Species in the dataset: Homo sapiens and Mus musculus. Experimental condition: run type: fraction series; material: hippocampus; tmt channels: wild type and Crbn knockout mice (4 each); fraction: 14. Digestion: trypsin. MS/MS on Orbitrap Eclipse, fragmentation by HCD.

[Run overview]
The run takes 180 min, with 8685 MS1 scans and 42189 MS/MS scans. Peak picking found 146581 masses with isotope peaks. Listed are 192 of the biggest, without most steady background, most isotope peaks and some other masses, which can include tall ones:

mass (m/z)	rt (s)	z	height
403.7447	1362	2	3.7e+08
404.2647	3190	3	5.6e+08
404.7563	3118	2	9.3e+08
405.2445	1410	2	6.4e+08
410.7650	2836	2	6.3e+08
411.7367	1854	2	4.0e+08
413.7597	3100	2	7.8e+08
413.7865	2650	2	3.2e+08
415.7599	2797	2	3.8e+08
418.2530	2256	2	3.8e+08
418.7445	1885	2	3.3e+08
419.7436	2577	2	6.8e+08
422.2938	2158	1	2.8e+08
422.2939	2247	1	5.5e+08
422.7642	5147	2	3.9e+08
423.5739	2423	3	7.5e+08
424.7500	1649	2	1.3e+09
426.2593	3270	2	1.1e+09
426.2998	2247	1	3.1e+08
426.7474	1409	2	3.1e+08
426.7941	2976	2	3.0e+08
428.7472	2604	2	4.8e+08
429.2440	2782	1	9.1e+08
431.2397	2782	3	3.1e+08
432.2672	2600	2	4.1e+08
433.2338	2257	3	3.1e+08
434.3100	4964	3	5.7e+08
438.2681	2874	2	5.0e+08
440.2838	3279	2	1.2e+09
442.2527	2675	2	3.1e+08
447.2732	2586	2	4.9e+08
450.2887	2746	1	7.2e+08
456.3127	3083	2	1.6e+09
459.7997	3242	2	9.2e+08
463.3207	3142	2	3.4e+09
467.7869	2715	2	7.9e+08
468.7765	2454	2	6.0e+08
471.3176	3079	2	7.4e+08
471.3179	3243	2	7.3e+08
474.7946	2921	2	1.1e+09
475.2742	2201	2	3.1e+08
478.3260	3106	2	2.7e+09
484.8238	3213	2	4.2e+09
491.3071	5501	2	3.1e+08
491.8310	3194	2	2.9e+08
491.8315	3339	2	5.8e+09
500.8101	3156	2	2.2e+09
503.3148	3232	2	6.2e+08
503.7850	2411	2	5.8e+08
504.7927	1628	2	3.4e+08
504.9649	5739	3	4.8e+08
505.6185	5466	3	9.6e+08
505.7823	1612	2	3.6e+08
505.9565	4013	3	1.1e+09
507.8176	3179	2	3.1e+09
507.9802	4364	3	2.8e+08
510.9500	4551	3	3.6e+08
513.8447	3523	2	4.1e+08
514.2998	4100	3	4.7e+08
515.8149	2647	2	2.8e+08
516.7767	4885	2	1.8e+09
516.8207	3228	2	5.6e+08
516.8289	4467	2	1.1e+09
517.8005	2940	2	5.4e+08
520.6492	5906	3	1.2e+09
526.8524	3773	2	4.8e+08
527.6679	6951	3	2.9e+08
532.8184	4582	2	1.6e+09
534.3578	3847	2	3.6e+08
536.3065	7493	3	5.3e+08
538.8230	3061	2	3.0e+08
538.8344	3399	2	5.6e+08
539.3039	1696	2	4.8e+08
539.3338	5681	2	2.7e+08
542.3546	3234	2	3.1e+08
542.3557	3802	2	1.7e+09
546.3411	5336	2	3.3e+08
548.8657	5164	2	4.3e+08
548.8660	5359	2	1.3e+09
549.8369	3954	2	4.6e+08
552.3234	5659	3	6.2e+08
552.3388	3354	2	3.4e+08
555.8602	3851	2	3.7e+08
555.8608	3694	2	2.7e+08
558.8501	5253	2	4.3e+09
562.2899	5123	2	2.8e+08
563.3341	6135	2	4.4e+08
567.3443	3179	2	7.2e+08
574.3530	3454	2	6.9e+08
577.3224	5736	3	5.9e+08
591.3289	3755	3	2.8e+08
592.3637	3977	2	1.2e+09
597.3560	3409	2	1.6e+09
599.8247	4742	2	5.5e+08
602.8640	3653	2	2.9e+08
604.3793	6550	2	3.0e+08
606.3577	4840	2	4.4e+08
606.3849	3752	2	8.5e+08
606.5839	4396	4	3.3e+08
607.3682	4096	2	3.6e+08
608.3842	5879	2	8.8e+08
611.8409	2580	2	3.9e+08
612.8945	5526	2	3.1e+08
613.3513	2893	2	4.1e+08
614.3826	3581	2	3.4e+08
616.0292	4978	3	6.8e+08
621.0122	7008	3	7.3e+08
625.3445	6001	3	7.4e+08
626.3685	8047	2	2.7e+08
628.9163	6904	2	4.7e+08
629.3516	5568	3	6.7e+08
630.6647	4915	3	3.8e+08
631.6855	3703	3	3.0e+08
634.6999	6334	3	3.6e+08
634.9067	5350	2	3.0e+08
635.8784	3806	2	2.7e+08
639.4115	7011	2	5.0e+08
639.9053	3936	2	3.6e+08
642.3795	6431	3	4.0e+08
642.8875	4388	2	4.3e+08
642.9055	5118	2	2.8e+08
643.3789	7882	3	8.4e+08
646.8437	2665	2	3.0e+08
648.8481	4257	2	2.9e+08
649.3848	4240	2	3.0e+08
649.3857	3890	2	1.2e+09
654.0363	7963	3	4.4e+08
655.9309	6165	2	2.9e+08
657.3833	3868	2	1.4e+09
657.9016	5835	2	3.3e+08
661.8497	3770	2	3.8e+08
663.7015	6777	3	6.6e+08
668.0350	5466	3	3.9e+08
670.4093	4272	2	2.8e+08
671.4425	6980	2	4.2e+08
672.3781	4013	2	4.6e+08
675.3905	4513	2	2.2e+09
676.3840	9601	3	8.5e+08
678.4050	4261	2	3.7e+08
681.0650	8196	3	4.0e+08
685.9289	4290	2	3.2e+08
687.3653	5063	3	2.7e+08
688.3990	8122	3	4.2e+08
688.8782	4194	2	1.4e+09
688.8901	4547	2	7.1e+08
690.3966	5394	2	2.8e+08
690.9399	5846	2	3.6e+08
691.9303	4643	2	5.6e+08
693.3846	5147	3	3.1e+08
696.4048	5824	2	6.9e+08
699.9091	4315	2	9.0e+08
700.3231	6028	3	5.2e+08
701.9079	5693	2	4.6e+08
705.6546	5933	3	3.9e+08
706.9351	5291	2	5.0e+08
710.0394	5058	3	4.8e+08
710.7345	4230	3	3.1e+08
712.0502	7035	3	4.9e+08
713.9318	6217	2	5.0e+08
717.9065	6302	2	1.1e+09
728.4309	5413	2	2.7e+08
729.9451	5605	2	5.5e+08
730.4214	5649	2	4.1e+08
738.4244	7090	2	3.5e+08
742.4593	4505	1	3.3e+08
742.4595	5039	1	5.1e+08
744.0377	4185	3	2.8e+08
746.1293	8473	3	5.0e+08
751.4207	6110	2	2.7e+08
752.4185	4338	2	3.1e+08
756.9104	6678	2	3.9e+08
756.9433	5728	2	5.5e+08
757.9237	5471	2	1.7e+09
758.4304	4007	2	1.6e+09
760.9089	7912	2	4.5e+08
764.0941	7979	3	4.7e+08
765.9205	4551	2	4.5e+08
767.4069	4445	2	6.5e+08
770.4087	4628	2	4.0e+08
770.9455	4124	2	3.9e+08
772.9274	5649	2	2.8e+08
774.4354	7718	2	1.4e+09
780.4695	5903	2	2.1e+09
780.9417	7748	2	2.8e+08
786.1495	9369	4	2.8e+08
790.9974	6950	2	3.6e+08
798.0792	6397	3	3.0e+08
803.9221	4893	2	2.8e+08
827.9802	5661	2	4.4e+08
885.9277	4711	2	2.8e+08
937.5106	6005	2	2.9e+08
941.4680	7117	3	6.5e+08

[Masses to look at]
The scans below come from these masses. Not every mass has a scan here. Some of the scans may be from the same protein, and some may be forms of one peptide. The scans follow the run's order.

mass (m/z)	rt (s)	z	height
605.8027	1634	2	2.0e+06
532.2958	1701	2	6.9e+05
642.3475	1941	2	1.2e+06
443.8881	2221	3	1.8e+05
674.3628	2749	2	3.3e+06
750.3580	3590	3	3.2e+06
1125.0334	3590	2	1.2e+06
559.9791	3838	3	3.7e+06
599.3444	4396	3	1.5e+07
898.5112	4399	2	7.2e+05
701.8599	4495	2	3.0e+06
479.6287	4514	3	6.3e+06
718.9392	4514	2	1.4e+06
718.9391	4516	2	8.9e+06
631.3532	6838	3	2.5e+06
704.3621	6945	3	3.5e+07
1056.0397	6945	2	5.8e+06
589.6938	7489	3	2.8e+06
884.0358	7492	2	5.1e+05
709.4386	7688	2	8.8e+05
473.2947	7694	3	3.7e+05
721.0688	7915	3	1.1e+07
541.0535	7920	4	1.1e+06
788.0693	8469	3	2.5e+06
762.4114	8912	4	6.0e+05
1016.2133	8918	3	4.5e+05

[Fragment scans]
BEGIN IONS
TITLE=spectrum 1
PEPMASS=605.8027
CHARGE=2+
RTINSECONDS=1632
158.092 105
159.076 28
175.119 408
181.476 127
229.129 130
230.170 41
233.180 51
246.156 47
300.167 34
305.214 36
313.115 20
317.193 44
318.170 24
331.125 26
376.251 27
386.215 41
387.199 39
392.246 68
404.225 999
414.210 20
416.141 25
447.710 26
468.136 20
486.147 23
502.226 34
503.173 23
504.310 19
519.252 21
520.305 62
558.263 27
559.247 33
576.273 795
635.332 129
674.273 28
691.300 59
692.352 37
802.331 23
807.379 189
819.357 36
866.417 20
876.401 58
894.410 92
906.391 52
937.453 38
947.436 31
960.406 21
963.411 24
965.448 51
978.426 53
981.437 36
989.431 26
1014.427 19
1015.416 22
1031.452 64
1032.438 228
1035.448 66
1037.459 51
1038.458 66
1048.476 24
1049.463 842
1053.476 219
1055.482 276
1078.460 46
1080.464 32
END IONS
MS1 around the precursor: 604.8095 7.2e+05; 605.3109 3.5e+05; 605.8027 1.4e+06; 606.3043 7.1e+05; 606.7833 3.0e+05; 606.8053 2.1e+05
Identified fragments:
mz,ion
175.12,y1
246.16,y2
317.19,y3
404.23,y4
519.25,y5
576.27,y6
691.30,y7
819.36,y8
392.25,b1
520.31,b2
635.33,b3
692.35,b4
807.38,b5
894.41,b6
965.45,b7
158.09,y1-NH3
229.13,y2-NH3
300.17,y3-NH3
386.22,y4-H2O
387.20,y4-NH3
502.23,y5-NH3
558.26,y6-H2O
559.25,y6-NH3
674.27,y7-NH3
802.33,y8-NH3
876.40,b6-H2O
947.44,b7-H2O
866.42,a6
937.45,a7
159.08,internal-SA
331.13,internal-GDSA
416.14,internal-QDGD
305.21,intact tag
Best candidate: (tmtpro)-SQDGDSAAR [99%]
From: Integrator complex subunit 1 (Ints1, Q6P4S8)

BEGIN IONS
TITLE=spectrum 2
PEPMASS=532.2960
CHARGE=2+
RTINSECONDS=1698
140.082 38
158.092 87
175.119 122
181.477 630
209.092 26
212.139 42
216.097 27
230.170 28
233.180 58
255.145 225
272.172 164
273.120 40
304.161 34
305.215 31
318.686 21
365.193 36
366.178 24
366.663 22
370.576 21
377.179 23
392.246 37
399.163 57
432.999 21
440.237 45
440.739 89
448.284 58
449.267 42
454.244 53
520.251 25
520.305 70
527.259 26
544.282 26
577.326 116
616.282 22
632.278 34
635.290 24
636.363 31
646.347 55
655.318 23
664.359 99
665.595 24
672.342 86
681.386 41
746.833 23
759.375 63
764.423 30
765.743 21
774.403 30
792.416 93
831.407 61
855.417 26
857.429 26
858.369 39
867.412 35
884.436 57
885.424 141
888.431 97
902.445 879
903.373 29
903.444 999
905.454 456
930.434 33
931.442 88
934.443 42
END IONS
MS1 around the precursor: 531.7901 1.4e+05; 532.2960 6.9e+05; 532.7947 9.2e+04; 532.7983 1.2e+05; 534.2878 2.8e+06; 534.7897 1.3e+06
Identified fragments:
mz,ion
175.12,y1
272.17,y2
544.28,y5
672.34,y7
392.25,b1
449.27,b2
520.31,b3
577.33,b4
664.36,b5
792.42,b6
158.09,y1-NH3
255.15,y2-NH3
527.26,y5-NH3
655.32,y7-NH3
646.35,b5-H2O
774.40,b6-H2O
636.36,a5
764.42,a6
216.10,internal-AGS
273.12,internal-GSQ
305.22,intact tag
Best candidate: (tmtpro)-SGAGSQPR [95%]
From: Homeobox protein unc-4 homolog (Uncx, O08934)

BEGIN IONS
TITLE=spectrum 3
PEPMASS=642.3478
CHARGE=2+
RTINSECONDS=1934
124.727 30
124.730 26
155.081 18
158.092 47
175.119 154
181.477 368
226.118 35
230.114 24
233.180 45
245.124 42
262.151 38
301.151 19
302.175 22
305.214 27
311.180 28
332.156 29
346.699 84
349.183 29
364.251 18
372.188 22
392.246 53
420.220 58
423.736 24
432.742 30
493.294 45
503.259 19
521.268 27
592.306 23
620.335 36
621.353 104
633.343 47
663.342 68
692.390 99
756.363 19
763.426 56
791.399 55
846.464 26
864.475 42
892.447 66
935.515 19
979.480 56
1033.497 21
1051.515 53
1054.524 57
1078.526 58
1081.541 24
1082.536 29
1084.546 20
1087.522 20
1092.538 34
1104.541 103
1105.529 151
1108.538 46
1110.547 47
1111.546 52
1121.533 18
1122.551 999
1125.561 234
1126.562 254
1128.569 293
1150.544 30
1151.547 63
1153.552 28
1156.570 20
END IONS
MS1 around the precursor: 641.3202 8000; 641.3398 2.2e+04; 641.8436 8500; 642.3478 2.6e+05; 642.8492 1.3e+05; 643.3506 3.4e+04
Identified fragments:
mz,ion
175.12,y1
262.15,y2
349.18,y3
420.22,y4
521.27,y5
592.31,y6
663.34,y7
791.40,y8
892.45,y9
392.25,b1
493.29,b2
621.35,b3
692.39,b4
763.43,b5
864.48,b6
935.52,b7
158.09,y1-NH3
245.12,y2-NH3
332.16,y3-NH3
503.26,y5-H2O
846.46,b6-H2O
364.25,a1
633.34,p-H2O(2+)
301.15,internal-TQA
372.19,internal-TQAA
305.21,intact tag
Best candidate: (tmtpro)-STQAATASSR [99%]
From: Glycine amidinotransferase, mitochondrial (Gatm, Q9D964)

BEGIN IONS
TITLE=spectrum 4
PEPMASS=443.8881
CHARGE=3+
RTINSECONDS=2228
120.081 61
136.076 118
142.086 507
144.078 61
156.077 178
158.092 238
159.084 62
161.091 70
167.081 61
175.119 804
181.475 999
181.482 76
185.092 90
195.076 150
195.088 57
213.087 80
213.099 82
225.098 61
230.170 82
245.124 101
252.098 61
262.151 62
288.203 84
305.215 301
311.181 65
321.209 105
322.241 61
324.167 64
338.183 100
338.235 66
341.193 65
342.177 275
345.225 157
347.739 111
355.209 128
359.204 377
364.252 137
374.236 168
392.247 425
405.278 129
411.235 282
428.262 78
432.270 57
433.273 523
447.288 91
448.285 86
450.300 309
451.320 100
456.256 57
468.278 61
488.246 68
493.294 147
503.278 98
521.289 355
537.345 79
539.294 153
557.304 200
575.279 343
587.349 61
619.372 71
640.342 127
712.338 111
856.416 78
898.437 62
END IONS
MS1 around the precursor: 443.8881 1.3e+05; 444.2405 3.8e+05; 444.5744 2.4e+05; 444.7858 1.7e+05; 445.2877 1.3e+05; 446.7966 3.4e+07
Identified fragments: no ion series assigned
Best candidate: not identified

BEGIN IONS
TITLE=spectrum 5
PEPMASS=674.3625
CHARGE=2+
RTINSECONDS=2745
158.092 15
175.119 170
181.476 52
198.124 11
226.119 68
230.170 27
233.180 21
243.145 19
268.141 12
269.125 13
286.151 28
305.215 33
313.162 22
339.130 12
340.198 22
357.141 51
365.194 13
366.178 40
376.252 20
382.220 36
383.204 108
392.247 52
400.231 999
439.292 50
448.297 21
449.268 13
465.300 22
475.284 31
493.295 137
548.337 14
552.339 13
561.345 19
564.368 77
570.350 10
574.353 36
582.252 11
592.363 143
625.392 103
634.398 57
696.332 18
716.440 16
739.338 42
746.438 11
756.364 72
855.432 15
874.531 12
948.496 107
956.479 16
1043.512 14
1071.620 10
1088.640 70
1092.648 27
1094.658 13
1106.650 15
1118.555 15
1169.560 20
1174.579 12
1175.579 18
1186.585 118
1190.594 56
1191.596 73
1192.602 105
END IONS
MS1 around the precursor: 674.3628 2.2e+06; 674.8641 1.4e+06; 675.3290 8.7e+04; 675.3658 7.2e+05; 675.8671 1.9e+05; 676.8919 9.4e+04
Identified fragments:
mz,ion
175.12,y1
400.23,y3
756.36,y7
855.43,y8
956.48,y9
392.25,b1
493.30,b2
592.36,b3
746.44,b5
948.50,b7
158.09,y1-NH3
286.15,y2-NH3
382.22,y3-H2O
383.20,y3-NH3
739.34,y7-NH3
475.28,b2-H2O
574.35,b3-H2O
465.30,a2
564.37,a3
198.12,internal-PQ-CO
226.12,internal-PQ
357.14,internal-PGSD
582.25,internal-PGSDPQ
305.22,intact tag
Best candidate: (tmtpro)-STVPGSDPQR [99%]
From: Mitochondrial protein C2orf69 homolog (Q9D9H8)

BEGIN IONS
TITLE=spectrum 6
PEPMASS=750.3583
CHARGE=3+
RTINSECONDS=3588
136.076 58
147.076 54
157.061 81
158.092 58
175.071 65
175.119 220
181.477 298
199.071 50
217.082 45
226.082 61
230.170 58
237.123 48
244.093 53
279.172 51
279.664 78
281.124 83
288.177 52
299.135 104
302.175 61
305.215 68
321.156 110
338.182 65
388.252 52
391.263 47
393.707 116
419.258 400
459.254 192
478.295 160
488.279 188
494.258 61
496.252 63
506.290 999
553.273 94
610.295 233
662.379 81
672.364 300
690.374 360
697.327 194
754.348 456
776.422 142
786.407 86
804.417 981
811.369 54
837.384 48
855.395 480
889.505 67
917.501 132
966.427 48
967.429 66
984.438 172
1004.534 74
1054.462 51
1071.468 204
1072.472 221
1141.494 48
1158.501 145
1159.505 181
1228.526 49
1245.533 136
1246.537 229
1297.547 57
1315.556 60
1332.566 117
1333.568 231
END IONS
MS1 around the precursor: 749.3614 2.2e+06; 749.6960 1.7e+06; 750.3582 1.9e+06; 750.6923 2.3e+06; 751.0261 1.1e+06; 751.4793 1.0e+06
Identified fragments:
mz,ion
175.12,y1
338.18,y2
496.25,y4
553.27,y5
610.30,y6
697.33,y7
754.35,y8
855.40,y9
984.44,y10
1071.47,y11
1158.50,y12
1245.53,y13
1332.57,y14
419.26,b1
506.29,b2
690.37,b4
804.42,b5
917.50,b6
1004.53,b7
158.09,y1-NH3
321.16,y2-NH3
837.38,y9-H2O
966.43,y10-H2O
488.28,b2-H2O
672.36,b4-H2O
786.41,b5-H2O
391.26,a1
478.30,a2
662.38,a4
776.42,a5
889.51,a6
147.08,internal-SS-CO
157.06,internal-SS-H2O
175.07,internal-SS
199.07,internal-SE-H2O
217.08,internal-SE
281.12,internal-PSN-H2O
299.14,internal-PSN
136.08,Imm-Y
305.22,intact tag
1072.47,y11 isotope
1159.51,y12 isotope
Best candidate: (tmtpro)-NSPSNLSSSSETGSGGGTYR [99%]
From: Signal-induced proliferation-associated 1-like protein 1 (Sipa1l1, Q8C0T5)

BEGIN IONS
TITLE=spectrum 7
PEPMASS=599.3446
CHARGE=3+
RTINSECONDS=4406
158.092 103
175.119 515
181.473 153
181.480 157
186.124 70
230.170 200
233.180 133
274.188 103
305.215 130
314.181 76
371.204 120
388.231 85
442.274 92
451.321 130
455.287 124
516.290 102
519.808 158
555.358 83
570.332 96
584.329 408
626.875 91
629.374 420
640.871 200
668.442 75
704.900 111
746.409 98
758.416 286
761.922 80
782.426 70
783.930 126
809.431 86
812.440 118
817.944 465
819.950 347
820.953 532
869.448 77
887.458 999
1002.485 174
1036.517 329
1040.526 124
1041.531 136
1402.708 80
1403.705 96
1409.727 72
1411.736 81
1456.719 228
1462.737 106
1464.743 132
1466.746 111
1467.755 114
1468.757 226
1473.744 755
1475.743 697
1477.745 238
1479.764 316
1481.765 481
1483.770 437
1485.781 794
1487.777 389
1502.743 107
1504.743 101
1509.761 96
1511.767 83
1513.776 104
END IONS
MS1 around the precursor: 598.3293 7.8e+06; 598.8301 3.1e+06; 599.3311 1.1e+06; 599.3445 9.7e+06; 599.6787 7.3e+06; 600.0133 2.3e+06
Identified fragments:
mz,ion
175.12,y1
274.19,y2
388.23,y3
516.29,y4
629.37,y5
758.42,y6
887.46,y7
1002.49,y8
455.29,b3(2+)
519.81,b4(2+)
584.33,b5(2+)
640.87,b6(2+)
704.90,b7(2+)
761.92,b8(2+)
158.09,y1-NH3
371.20,y3-NH3
869.45,y7-H2O
305.22,intact tag
Best candidate: (tmtpro)-GK(tmtpro)DEELQNVR [99%]
From: GRIP1-associated protein 1 (Gripap1, Q8VD04)

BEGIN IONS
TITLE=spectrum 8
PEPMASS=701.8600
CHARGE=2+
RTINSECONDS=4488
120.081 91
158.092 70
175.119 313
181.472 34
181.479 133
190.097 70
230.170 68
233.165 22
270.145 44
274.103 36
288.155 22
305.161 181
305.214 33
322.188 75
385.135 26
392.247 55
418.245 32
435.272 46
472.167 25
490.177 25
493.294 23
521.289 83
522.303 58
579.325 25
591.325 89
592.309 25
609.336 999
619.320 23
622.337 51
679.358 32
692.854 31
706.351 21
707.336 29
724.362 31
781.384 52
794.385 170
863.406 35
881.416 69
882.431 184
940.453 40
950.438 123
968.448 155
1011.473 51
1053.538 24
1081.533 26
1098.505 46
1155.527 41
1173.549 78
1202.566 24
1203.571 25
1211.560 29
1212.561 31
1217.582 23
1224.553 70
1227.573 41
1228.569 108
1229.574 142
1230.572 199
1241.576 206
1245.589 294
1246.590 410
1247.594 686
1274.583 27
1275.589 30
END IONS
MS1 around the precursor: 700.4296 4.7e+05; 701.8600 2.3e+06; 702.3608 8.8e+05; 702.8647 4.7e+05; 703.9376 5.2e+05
Identified fragments:
mz,ion
175.12,y1
322.19,y2
435.27,y3
522.30,y4
609.34,y5
724.36,y6
781.38,y7
882.43,y8
1011.47,y9
392.25,b1
521.29,b2
622.34,b3
679.36,b4
794.39,b5
881.42,b6
968.45,b7
1081.53,b8
158.09,y1-NH3
305.16,y2-NH3
418.25,y3-NH3
591.33,y5-H2O
592.31,y5-NH3
706.35,y6-H2O
707.34,y6-NH3
863.41,b6-H2O
950.44,b7-H2O
493.29,a2
940.45,a7
1053.54,a8
692.85,p-H2O(2+)
270.15,internal-SSI-H2O
274.10,internal-TGD
288.16,internal-SSI
120.08,Imm-F
305.21,intact tag
Best candidate: (tmtpro)-SETGDSSIFR [99%]
From: Signal-induced proliferation-associated 1-like protein 1 (Sipa1l1, Q8C0T5)

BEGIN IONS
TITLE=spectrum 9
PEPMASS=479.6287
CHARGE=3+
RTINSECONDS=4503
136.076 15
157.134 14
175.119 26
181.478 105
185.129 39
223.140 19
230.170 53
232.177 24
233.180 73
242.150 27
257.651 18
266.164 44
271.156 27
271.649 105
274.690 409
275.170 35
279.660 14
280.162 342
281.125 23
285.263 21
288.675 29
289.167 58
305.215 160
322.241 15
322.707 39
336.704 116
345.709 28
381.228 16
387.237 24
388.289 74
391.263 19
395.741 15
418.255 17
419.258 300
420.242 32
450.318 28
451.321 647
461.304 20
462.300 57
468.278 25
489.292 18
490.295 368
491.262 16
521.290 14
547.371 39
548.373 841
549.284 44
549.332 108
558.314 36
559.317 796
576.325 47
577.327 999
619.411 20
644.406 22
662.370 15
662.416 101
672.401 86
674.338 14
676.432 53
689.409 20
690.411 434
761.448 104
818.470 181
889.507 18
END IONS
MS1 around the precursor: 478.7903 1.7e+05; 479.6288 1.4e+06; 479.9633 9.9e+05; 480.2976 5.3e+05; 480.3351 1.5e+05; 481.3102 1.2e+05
Identified fragments:
mz,ion
451.32,y1
548.37,y2
274.69,y2(2+)
619.41,y3
676.43,y4
419.26,b1
490.30,b2
577.33,b3
690.41,b4
761.45,b5
818.47,b6
889.51,b7
559.32,b3-H2O
672.40,b4-H2O
391.26,a1
462.30,a2
549.33,a3
662.42,a4
157.13,internal-LA-CO
185.13,internal-LA
242.15,internal-LAG
305.22,intact tag
Best candidate: (tmtpro)-NASLAGAPK(tmtpro) [99%]
From: [Pyruvate dehydrogenase (acetyl-transferring)] kinase isozyme 2, mitochondrial (Pdk2, Q9JK42)

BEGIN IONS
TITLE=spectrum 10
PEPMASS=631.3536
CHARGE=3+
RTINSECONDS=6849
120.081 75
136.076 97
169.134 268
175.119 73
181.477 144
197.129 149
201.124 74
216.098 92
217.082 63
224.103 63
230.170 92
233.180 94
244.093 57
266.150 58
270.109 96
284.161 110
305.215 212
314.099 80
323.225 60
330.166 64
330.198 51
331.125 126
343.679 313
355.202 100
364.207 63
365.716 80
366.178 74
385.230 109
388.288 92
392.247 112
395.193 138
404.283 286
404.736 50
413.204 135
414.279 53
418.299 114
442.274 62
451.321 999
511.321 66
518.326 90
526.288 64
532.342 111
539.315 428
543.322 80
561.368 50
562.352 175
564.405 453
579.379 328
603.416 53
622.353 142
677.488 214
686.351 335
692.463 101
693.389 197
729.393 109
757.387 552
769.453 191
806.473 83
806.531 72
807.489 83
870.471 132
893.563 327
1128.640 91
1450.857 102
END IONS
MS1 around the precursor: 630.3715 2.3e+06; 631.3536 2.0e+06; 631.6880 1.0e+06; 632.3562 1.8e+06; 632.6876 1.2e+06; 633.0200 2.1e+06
Identified fragments:
mz,ion
451.32,y1
579.38,y2
692.46,y3
807.49,y4
392.25,b1
539.32,b2
686.35,b3
757.39,b4
870.47,b5
561.37,y2-H2O
562.35,y2-NH3
622.35,b3-CH4SO
693.39,b4-CH4SO
806.47,b5-CH4SO
511.32,a2
729.39,a4
331.13,internal-SQD
120.08,Imm-F
305.22,intact tag
Best candidate: (tmtpro)-SFM(ox)ALSQDIQK(tmtpro) [99%]
From: Caprin-1 (Caprin1, Q60865)

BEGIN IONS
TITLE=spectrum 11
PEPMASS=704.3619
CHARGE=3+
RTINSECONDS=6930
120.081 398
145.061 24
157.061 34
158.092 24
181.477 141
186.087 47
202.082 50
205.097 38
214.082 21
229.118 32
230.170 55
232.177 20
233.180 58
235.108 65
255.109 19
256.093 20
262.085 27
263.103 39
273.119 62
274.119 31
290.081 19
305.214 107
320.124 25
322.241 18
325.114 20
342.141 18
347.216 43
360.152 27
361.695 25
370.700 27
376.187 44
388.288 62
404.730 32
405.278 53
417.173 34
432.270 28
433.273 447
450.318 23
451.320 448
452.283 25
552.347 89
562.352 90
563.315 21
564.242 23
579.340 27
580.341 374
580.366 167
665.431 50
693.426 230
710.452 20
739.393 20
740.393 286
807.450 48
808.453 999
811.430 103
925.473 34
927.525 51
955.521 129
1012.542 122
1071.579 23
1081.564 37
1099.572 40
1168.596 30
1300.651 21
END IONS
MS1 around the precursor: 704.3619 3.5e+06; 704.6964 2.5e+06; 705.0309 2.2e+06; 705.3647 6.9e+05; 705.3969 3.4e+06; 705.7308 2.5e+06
Identified fragments:
mz,ion
451.32,y1
580.37,y2
740.39,y3
370.70,y3(2+)
811.43,y4
925.47,y5
433.27,b1
580.34,b2
693.43,b3
808.45,b4
955.52,b5
1012.54,b6
1099.57,b7
1300.65,b9
562.35,y2-H2O
361.70,y3-H2O(2+)
563.32,b2-NH3
1081.56,b7-H2O
1168.60,b8-H2O
405.28,a1
552.35,a2
665.43,a3
927.53,a5
1071.58,a7
145.06,internal-GS
158.09,internal-NA-CO
186.09,internal-NA
202.08,internal-SN
205.10,internal-FG
229.12,internal-LD
235.11,internal-DF-CO
255.11,internal-SNA-H2O
262.09,internal-C(cam)E-CO
263.10,internal-DF
273.12,internal-SNA
290.08,internal-C(cam)E
320.12,internal-DFG
360.15,internal-SSNA
376.19,internal-FLD
120.08,Imm-F
305.21,intact tag
Best candidate: (tmtpro)-QFLDFGSSNAC(cam)EK(tmtpro) [99%]
From: [Pyruvate dehydrogenase (acetyl-transferring)] kinase isozyme 2, mitochondrial (Pdk2, Q9JK42)

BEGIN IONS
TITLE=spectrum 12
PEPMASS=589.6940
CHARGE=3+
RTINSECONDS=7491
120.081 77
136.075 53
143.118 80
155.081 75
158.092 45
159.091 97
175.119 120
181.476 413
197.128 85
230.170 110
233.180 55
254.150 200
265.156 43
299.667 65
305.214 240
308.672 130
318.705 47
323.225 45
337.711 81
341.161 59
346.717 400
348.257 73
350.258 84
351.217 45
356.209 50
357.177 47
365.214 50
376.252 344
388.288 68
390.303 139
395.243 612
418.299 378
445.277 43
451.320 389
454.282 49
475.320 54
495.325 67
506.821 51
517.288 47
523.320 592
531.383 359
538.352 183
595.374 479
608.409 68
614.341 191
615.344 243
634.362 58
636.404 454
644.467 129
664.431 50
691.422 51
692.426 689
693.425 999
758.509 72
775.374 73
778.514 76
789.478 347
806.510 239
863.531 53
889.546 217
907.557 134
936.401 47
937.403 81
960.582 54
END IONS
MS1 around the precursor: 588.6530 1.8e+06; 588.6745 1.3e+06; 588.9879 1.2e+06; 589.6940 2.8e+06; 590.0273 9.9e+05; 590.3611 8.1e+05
Identified fragments:
mz,ion
451.32,y1
538.35,y2
595.37,y3
692.43,y4
346.72,y4(2+)
789.48,y5
395.24,y5(2+)
376.25,b1
523.32,b2
636.40,b3
693.43,b4
806.51,b5
907.56,b6
337.71,y4-H2O(2+)
889.55,b6-H2O
960.58,b7-H2O
348.26,a1
495.33,a2
608.41,a3
778.51,a5
155.08,internal-PG
120.08,Imm-F
305.21,intact tag
Best candidate: (tmtpro)-AFLGLTAPPGSK(tmtpro) [99%]
From: Adapter Sh3bgrl (Sh3bgrl, Q9JJU8)

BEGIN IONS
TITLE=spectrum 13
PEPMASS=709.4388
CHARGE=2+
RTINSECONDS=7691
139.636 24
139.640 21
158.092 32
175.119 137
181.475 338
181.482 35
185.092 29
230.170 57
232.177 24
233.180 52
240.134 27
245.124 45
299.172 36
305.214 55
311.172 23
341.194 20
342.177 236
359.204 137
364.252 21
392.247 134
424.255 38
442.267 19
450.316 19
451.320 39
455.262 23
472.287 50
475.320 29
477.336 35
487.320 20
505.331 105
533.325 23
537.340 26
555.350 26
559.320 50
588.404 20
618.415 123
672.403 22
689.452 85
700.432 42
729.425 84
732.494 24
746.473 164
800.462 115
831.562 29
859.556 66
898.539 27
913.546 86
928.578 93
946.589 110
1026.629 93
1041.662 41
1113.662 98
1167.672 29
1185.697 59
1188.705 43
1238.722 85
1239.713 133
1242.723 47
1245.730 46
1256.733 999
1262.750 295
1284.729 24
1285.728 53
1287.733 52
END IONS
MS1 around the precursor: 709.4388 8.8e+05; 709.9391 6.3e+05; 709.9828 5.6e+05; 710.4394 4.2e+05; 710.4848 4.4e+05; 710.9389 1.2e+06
Identified fragments:
mz,ion
175.12,y1
359.20,y3
472.29,y4
559.32,y5
672.40,y6
729.43,y7
800.46,y8
913.55,y9
1026.63,y10
392.25,b1
505.33,b2
618.42,b3
689.45,b4
746.47,b5
859.56,b6
946.59,b7
158.09,y1-NH3
245.12,y2-NH3
341.19,y3-H2O
342.18,y3-NH3
455.26,y4-NH3
487.32,b2-H2O
928.58,b7-H2O
1041.66,b8-H2O
364.25,a1
477.34,a2
831.56,a6
700.43,p-H2O(2+)
185.09,internal-PS
305.21,intact tag
Best candidate: (tmtpro)-SLLAGLSLPSR [99%]
From: Integrator complex subunit 1 (Ints1, Q6P4S8)

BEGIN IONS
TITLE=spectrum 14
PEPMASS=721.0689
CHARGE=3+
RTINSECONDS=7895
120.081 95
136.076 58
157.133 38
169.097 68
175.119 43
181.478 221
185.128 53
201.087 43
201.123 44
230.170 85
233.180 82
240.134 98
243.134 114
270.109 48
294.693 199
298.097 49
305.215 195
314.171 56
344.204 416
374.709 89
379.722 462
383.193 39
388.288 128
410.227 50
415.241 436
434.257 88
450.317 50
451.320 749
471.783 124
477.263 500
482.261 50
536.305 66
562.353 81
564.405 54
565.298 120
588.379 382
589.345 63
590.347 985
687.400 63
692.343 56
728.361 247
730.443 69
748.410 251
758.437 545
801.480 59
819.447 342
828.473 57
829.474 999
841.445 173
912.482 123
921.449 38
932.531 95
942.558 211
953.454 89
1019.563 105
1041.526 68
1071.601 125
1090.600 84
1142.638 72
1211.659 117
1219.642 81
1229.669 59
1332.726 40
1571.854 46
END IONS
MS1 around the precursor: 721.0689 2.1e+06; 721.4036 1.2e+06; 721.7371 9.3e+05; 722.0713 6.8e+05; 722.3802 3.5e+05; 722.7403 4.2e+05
Identified fragments:
mz,ion
451.32,y1
588.38,y2
294.69,y2(2+)
748.41,y3
374.71,y3(2+)
819.45,y4
410.23,y4(2+)
932.53,y5
1019.56,y6
1090.60,y7
1219.64,y8
1332.73,y9
1571.85,y12
477.26,b2
590.35,b3
687.40,b4
758.44,b5
829.47,b6
942.56,b7
1071.60,b8
1142.64,b9
1229.67,b10
1211.66,b10-H2O
562.35,a3
730.44,a5
801.48,a6
157.13,internal-AL-CO
169.10,internal-PA
185.13,internal-AL
201.09,internal-EA
201.12,internal-SI
240.13,internal-PAA
243.13,internal-LE
298.10,internal-C(cam)H
314.17,internal-ALE
482.26,internal-PAALE
305.22,intact tag
Best candidate: (tmtpro)-GDLPAALEASIAC(cam)HK(tmtpro) [99%]
From: Leucine-rich PPR motif-containing protein, mitochondrial (Lrpprc, Q6PB66)

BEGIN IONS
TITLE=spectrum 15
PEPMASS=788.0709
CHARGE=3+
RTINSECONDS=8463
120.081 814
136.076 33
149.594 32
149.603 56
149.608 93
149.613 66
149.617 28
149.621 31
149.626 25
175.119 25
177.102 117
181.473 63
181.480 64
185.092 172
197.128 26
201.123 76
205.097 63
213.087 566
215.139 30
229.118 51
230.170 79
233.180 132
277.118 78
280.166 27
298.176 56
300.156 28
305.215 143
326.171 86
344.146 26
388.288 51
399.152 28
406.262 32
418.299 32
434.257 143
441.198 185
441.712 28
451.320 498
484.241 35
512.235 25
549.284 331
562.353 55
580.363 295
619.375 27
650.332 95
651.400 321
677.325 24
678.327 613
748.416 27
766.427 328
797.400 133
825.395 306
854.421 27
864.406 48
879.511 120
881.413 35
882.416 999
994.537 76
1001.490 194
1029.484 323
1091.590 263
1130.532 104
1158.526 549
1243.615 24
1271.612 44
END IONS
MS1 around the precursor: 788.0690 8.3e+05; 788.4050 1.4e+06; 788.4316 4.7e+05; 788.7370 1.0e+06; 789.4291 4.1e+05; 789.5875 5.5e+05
Identified fragments:
mz,ion
451.32,y1
580.36,y2
651.40,y3
766.43,y4
879.51,y5
994.54,y6
1091.59,y7
434.26,b1
549.28,b2
678.33,b3
825.40,b4
882.42,b5
1029.48,b6
1158.53,b7
1271.61,b8
562.35,y2-H2O
748.42,y4-H2O
864.41,b5-H2O
406.26,a1
650.33,a3
797.40,a4
854.42,a5
1001.49,a6
1130.53,a7
1243.62,a8
177.10,internal-FG-CO
185.09,internal-PD-CO
201.12,internal-DI-CO
205.10,internal-FG
213.09,internal-PD
229.12,internal-DI
277.12,internal-EF
300.16,internal-IDA
326.17,internal-IPD
344.15,internal-DID
441.20,internal-PDID
512.24,internal-PDIDA
120.08,Imm-F
305.22,intact tag
Best candidate: (tmtpro)-EDEFGFEIPDIDAEK(tmtpro) [99%]
From: Acyl carrier protein, mitochondrial (Ndufab1, Q9CR21)

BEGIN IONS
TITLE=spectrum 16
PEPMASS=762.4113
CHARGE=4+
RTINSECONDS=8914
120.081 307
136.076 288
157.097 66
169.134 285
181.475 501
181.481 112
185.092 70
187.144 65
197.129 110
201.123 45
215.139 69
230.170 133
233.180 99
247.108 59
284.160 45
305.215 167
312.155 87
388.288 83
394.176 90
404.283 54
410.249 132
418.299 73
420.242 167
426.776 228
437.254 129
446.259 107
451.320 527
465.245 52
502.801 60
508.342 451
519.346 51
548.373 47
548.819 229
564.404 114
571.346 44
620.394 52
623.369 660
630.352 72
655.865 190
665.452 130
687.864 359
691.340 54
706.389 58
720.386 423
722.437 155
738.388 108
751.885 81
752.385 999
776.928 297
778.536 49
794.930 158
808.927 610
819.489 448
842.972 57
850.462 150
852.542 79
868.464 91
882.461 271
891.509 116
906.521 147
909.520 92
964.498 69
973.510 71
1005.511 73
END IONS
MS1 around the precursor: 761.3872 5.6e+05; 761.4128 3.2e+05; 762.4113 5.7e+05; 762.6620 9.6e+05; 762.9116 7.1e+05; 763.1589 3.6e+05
Identified fragments:
mz,ion
451.32,y1
508.34,y2
623.37,y3
722.44,y4
819.49,y5
410.25,y5(2+)
906.52,y6
420.24,b1
852.54,b2
426.78,b2(2+)
548.82,b4(2+)
630.35,b5(2+)
687.86,b6(2+)
752.39,b7(2+)
808.93,b8(2+)
882.46,b9(2+)
1005.51,b11-H2O(2+)
157.10,internal-SP-CO
169.13,internal-PV-CO
185.09,internal-SP
187.14,internal-TL-CO
197.13,internal-PV
201.12,internal-LS
215.14,internal-TL
284.16,internal-SPV
312.16,internal-PVD
120.08,Imm-F
136.08,Imm-Y
305.22,intact tag
Best candidate: (tmtpro)-DK(tmtpro)PM(ox)YDEIFYTLSPVDGK(tmtpro) [99%]
From: EH domain-containing protein 3 (Ehd3, Q9QXY6)

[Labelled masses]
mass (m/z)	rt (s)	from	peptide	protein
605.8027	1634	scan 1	(tmtpro)-SQDGDSAAR	Ints1
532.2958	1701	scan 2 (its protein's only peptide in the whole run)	(tmtpro)-SGAGSQPR	Uncx (rests on one peptide)
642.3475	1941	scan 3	(tmtpro)-STQAATASSR	Gatm
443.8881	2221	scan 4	unknown	-
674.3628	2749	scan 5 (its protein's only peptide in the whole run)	(tmtpro)-STVPGSDPQR	Mitochondrial protein C2orf69 homolog (Q9D9H8) (rests on one peptide)
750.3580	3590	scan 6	(tmtpro)-NSPSNLSSSSETGSGGGTYR	Sipa1l1
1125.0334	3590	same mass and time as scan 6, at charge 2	(tmtpro)-NSPSNLSSSSETGSGGGTYR	Sipa1l1
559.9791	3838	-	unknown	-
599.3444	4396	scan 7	(tmtpro)-GK(tmtpro)DEELQNVR	Gripap1
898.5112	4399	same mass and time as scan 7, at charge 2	(tmtpro)-GK(tmtpro)DEELQNVR	Gripap1
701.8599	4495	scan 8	(tmtpro)-SETGDSSIFR	Sipa1l1
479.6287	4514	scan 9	(tmtpro)-NASLAGAPK(tmtpro)	Pdk2
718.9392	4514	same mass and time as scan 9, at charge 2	(tmtpro)-NASLAGAPK(tmtpro)	Pdk2
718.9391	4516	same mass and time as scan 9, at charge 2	(tmtpro)-NASLAGAPK(tmtpro)	Pdk2
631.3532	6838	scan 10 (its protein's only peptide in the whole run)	(tmtpro)-SFM(ox)ALSQDIQK(tmtpro)	Caprin1 (rests on one peptide)
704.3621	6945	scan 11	(tmtpro)-QFLDFGSSNAC(cam)EK(tmtpro)	Pdk2
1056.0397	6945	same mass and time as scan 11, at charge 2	(tmtpro)-QFLDFGSSNAC(cam)EK(tmtpro)	Pdk2
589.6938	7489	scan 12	(tmtpro)-AFLGLTAPPGSK(tmtpro)	Sh3bgrl
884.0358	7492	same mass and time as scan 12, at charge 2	(tmtpro)-AFLGLTAPPGSK(tmtpro)	Sh3bgrl
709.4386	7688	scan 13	(tmtpro)-SLLAGLSLPSR	Ints1
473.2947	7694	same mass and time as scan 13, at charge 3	(tmtpro)-SLLAGLSLPSR	Ints1
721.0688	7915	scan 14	(tmtpro)-GDLPAALEASIAC(cam)HK(tmtpro)	Lrpprc
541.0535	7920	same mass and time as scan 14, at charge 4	(tmtpro)-GDLPAALEASIAC(cam)HK(tmtpro)	Lrpprc
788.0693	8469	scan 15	(tmtpro)-EDEFGFEIPDIDAEK(tmtpro)	Ndufab1
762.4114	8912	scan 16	(tmtpro)-DK(tmtpro)PM(ox)YDEIFYTLSPVDGK(tmtpro)	Ehd3
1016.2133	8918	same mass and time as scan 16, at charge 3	(tmtpro)-DK(tmtpro)PM(ox)YDEIFYTLSPVDGK(tmtpro)	Ehd3

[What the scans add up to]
- Scans 1 and 13: 2 peptides of Integrator complex subunit 1 (Ints1, Q6P4S8). These scans cover residues 1752-1760 and 2005-2015 of its 2195 residues.
- Scans 6 and 8: 2 peptides of Signal-induced proliferation-associated 1-like protein 1 (Sipa1l1, Q8C0T5). These scans cover residues 288-297 and 1148-1167 of its 1782 residues.
- Scans 9 and 11: 2 peptides of [Pyruvate dehydrogenase (acetyl-transferring)] kinase isozyme 2, mitochondrial (Pdk2, Q9JK42). These scans cover residues 10-18 and 35-47 of its 407 residues.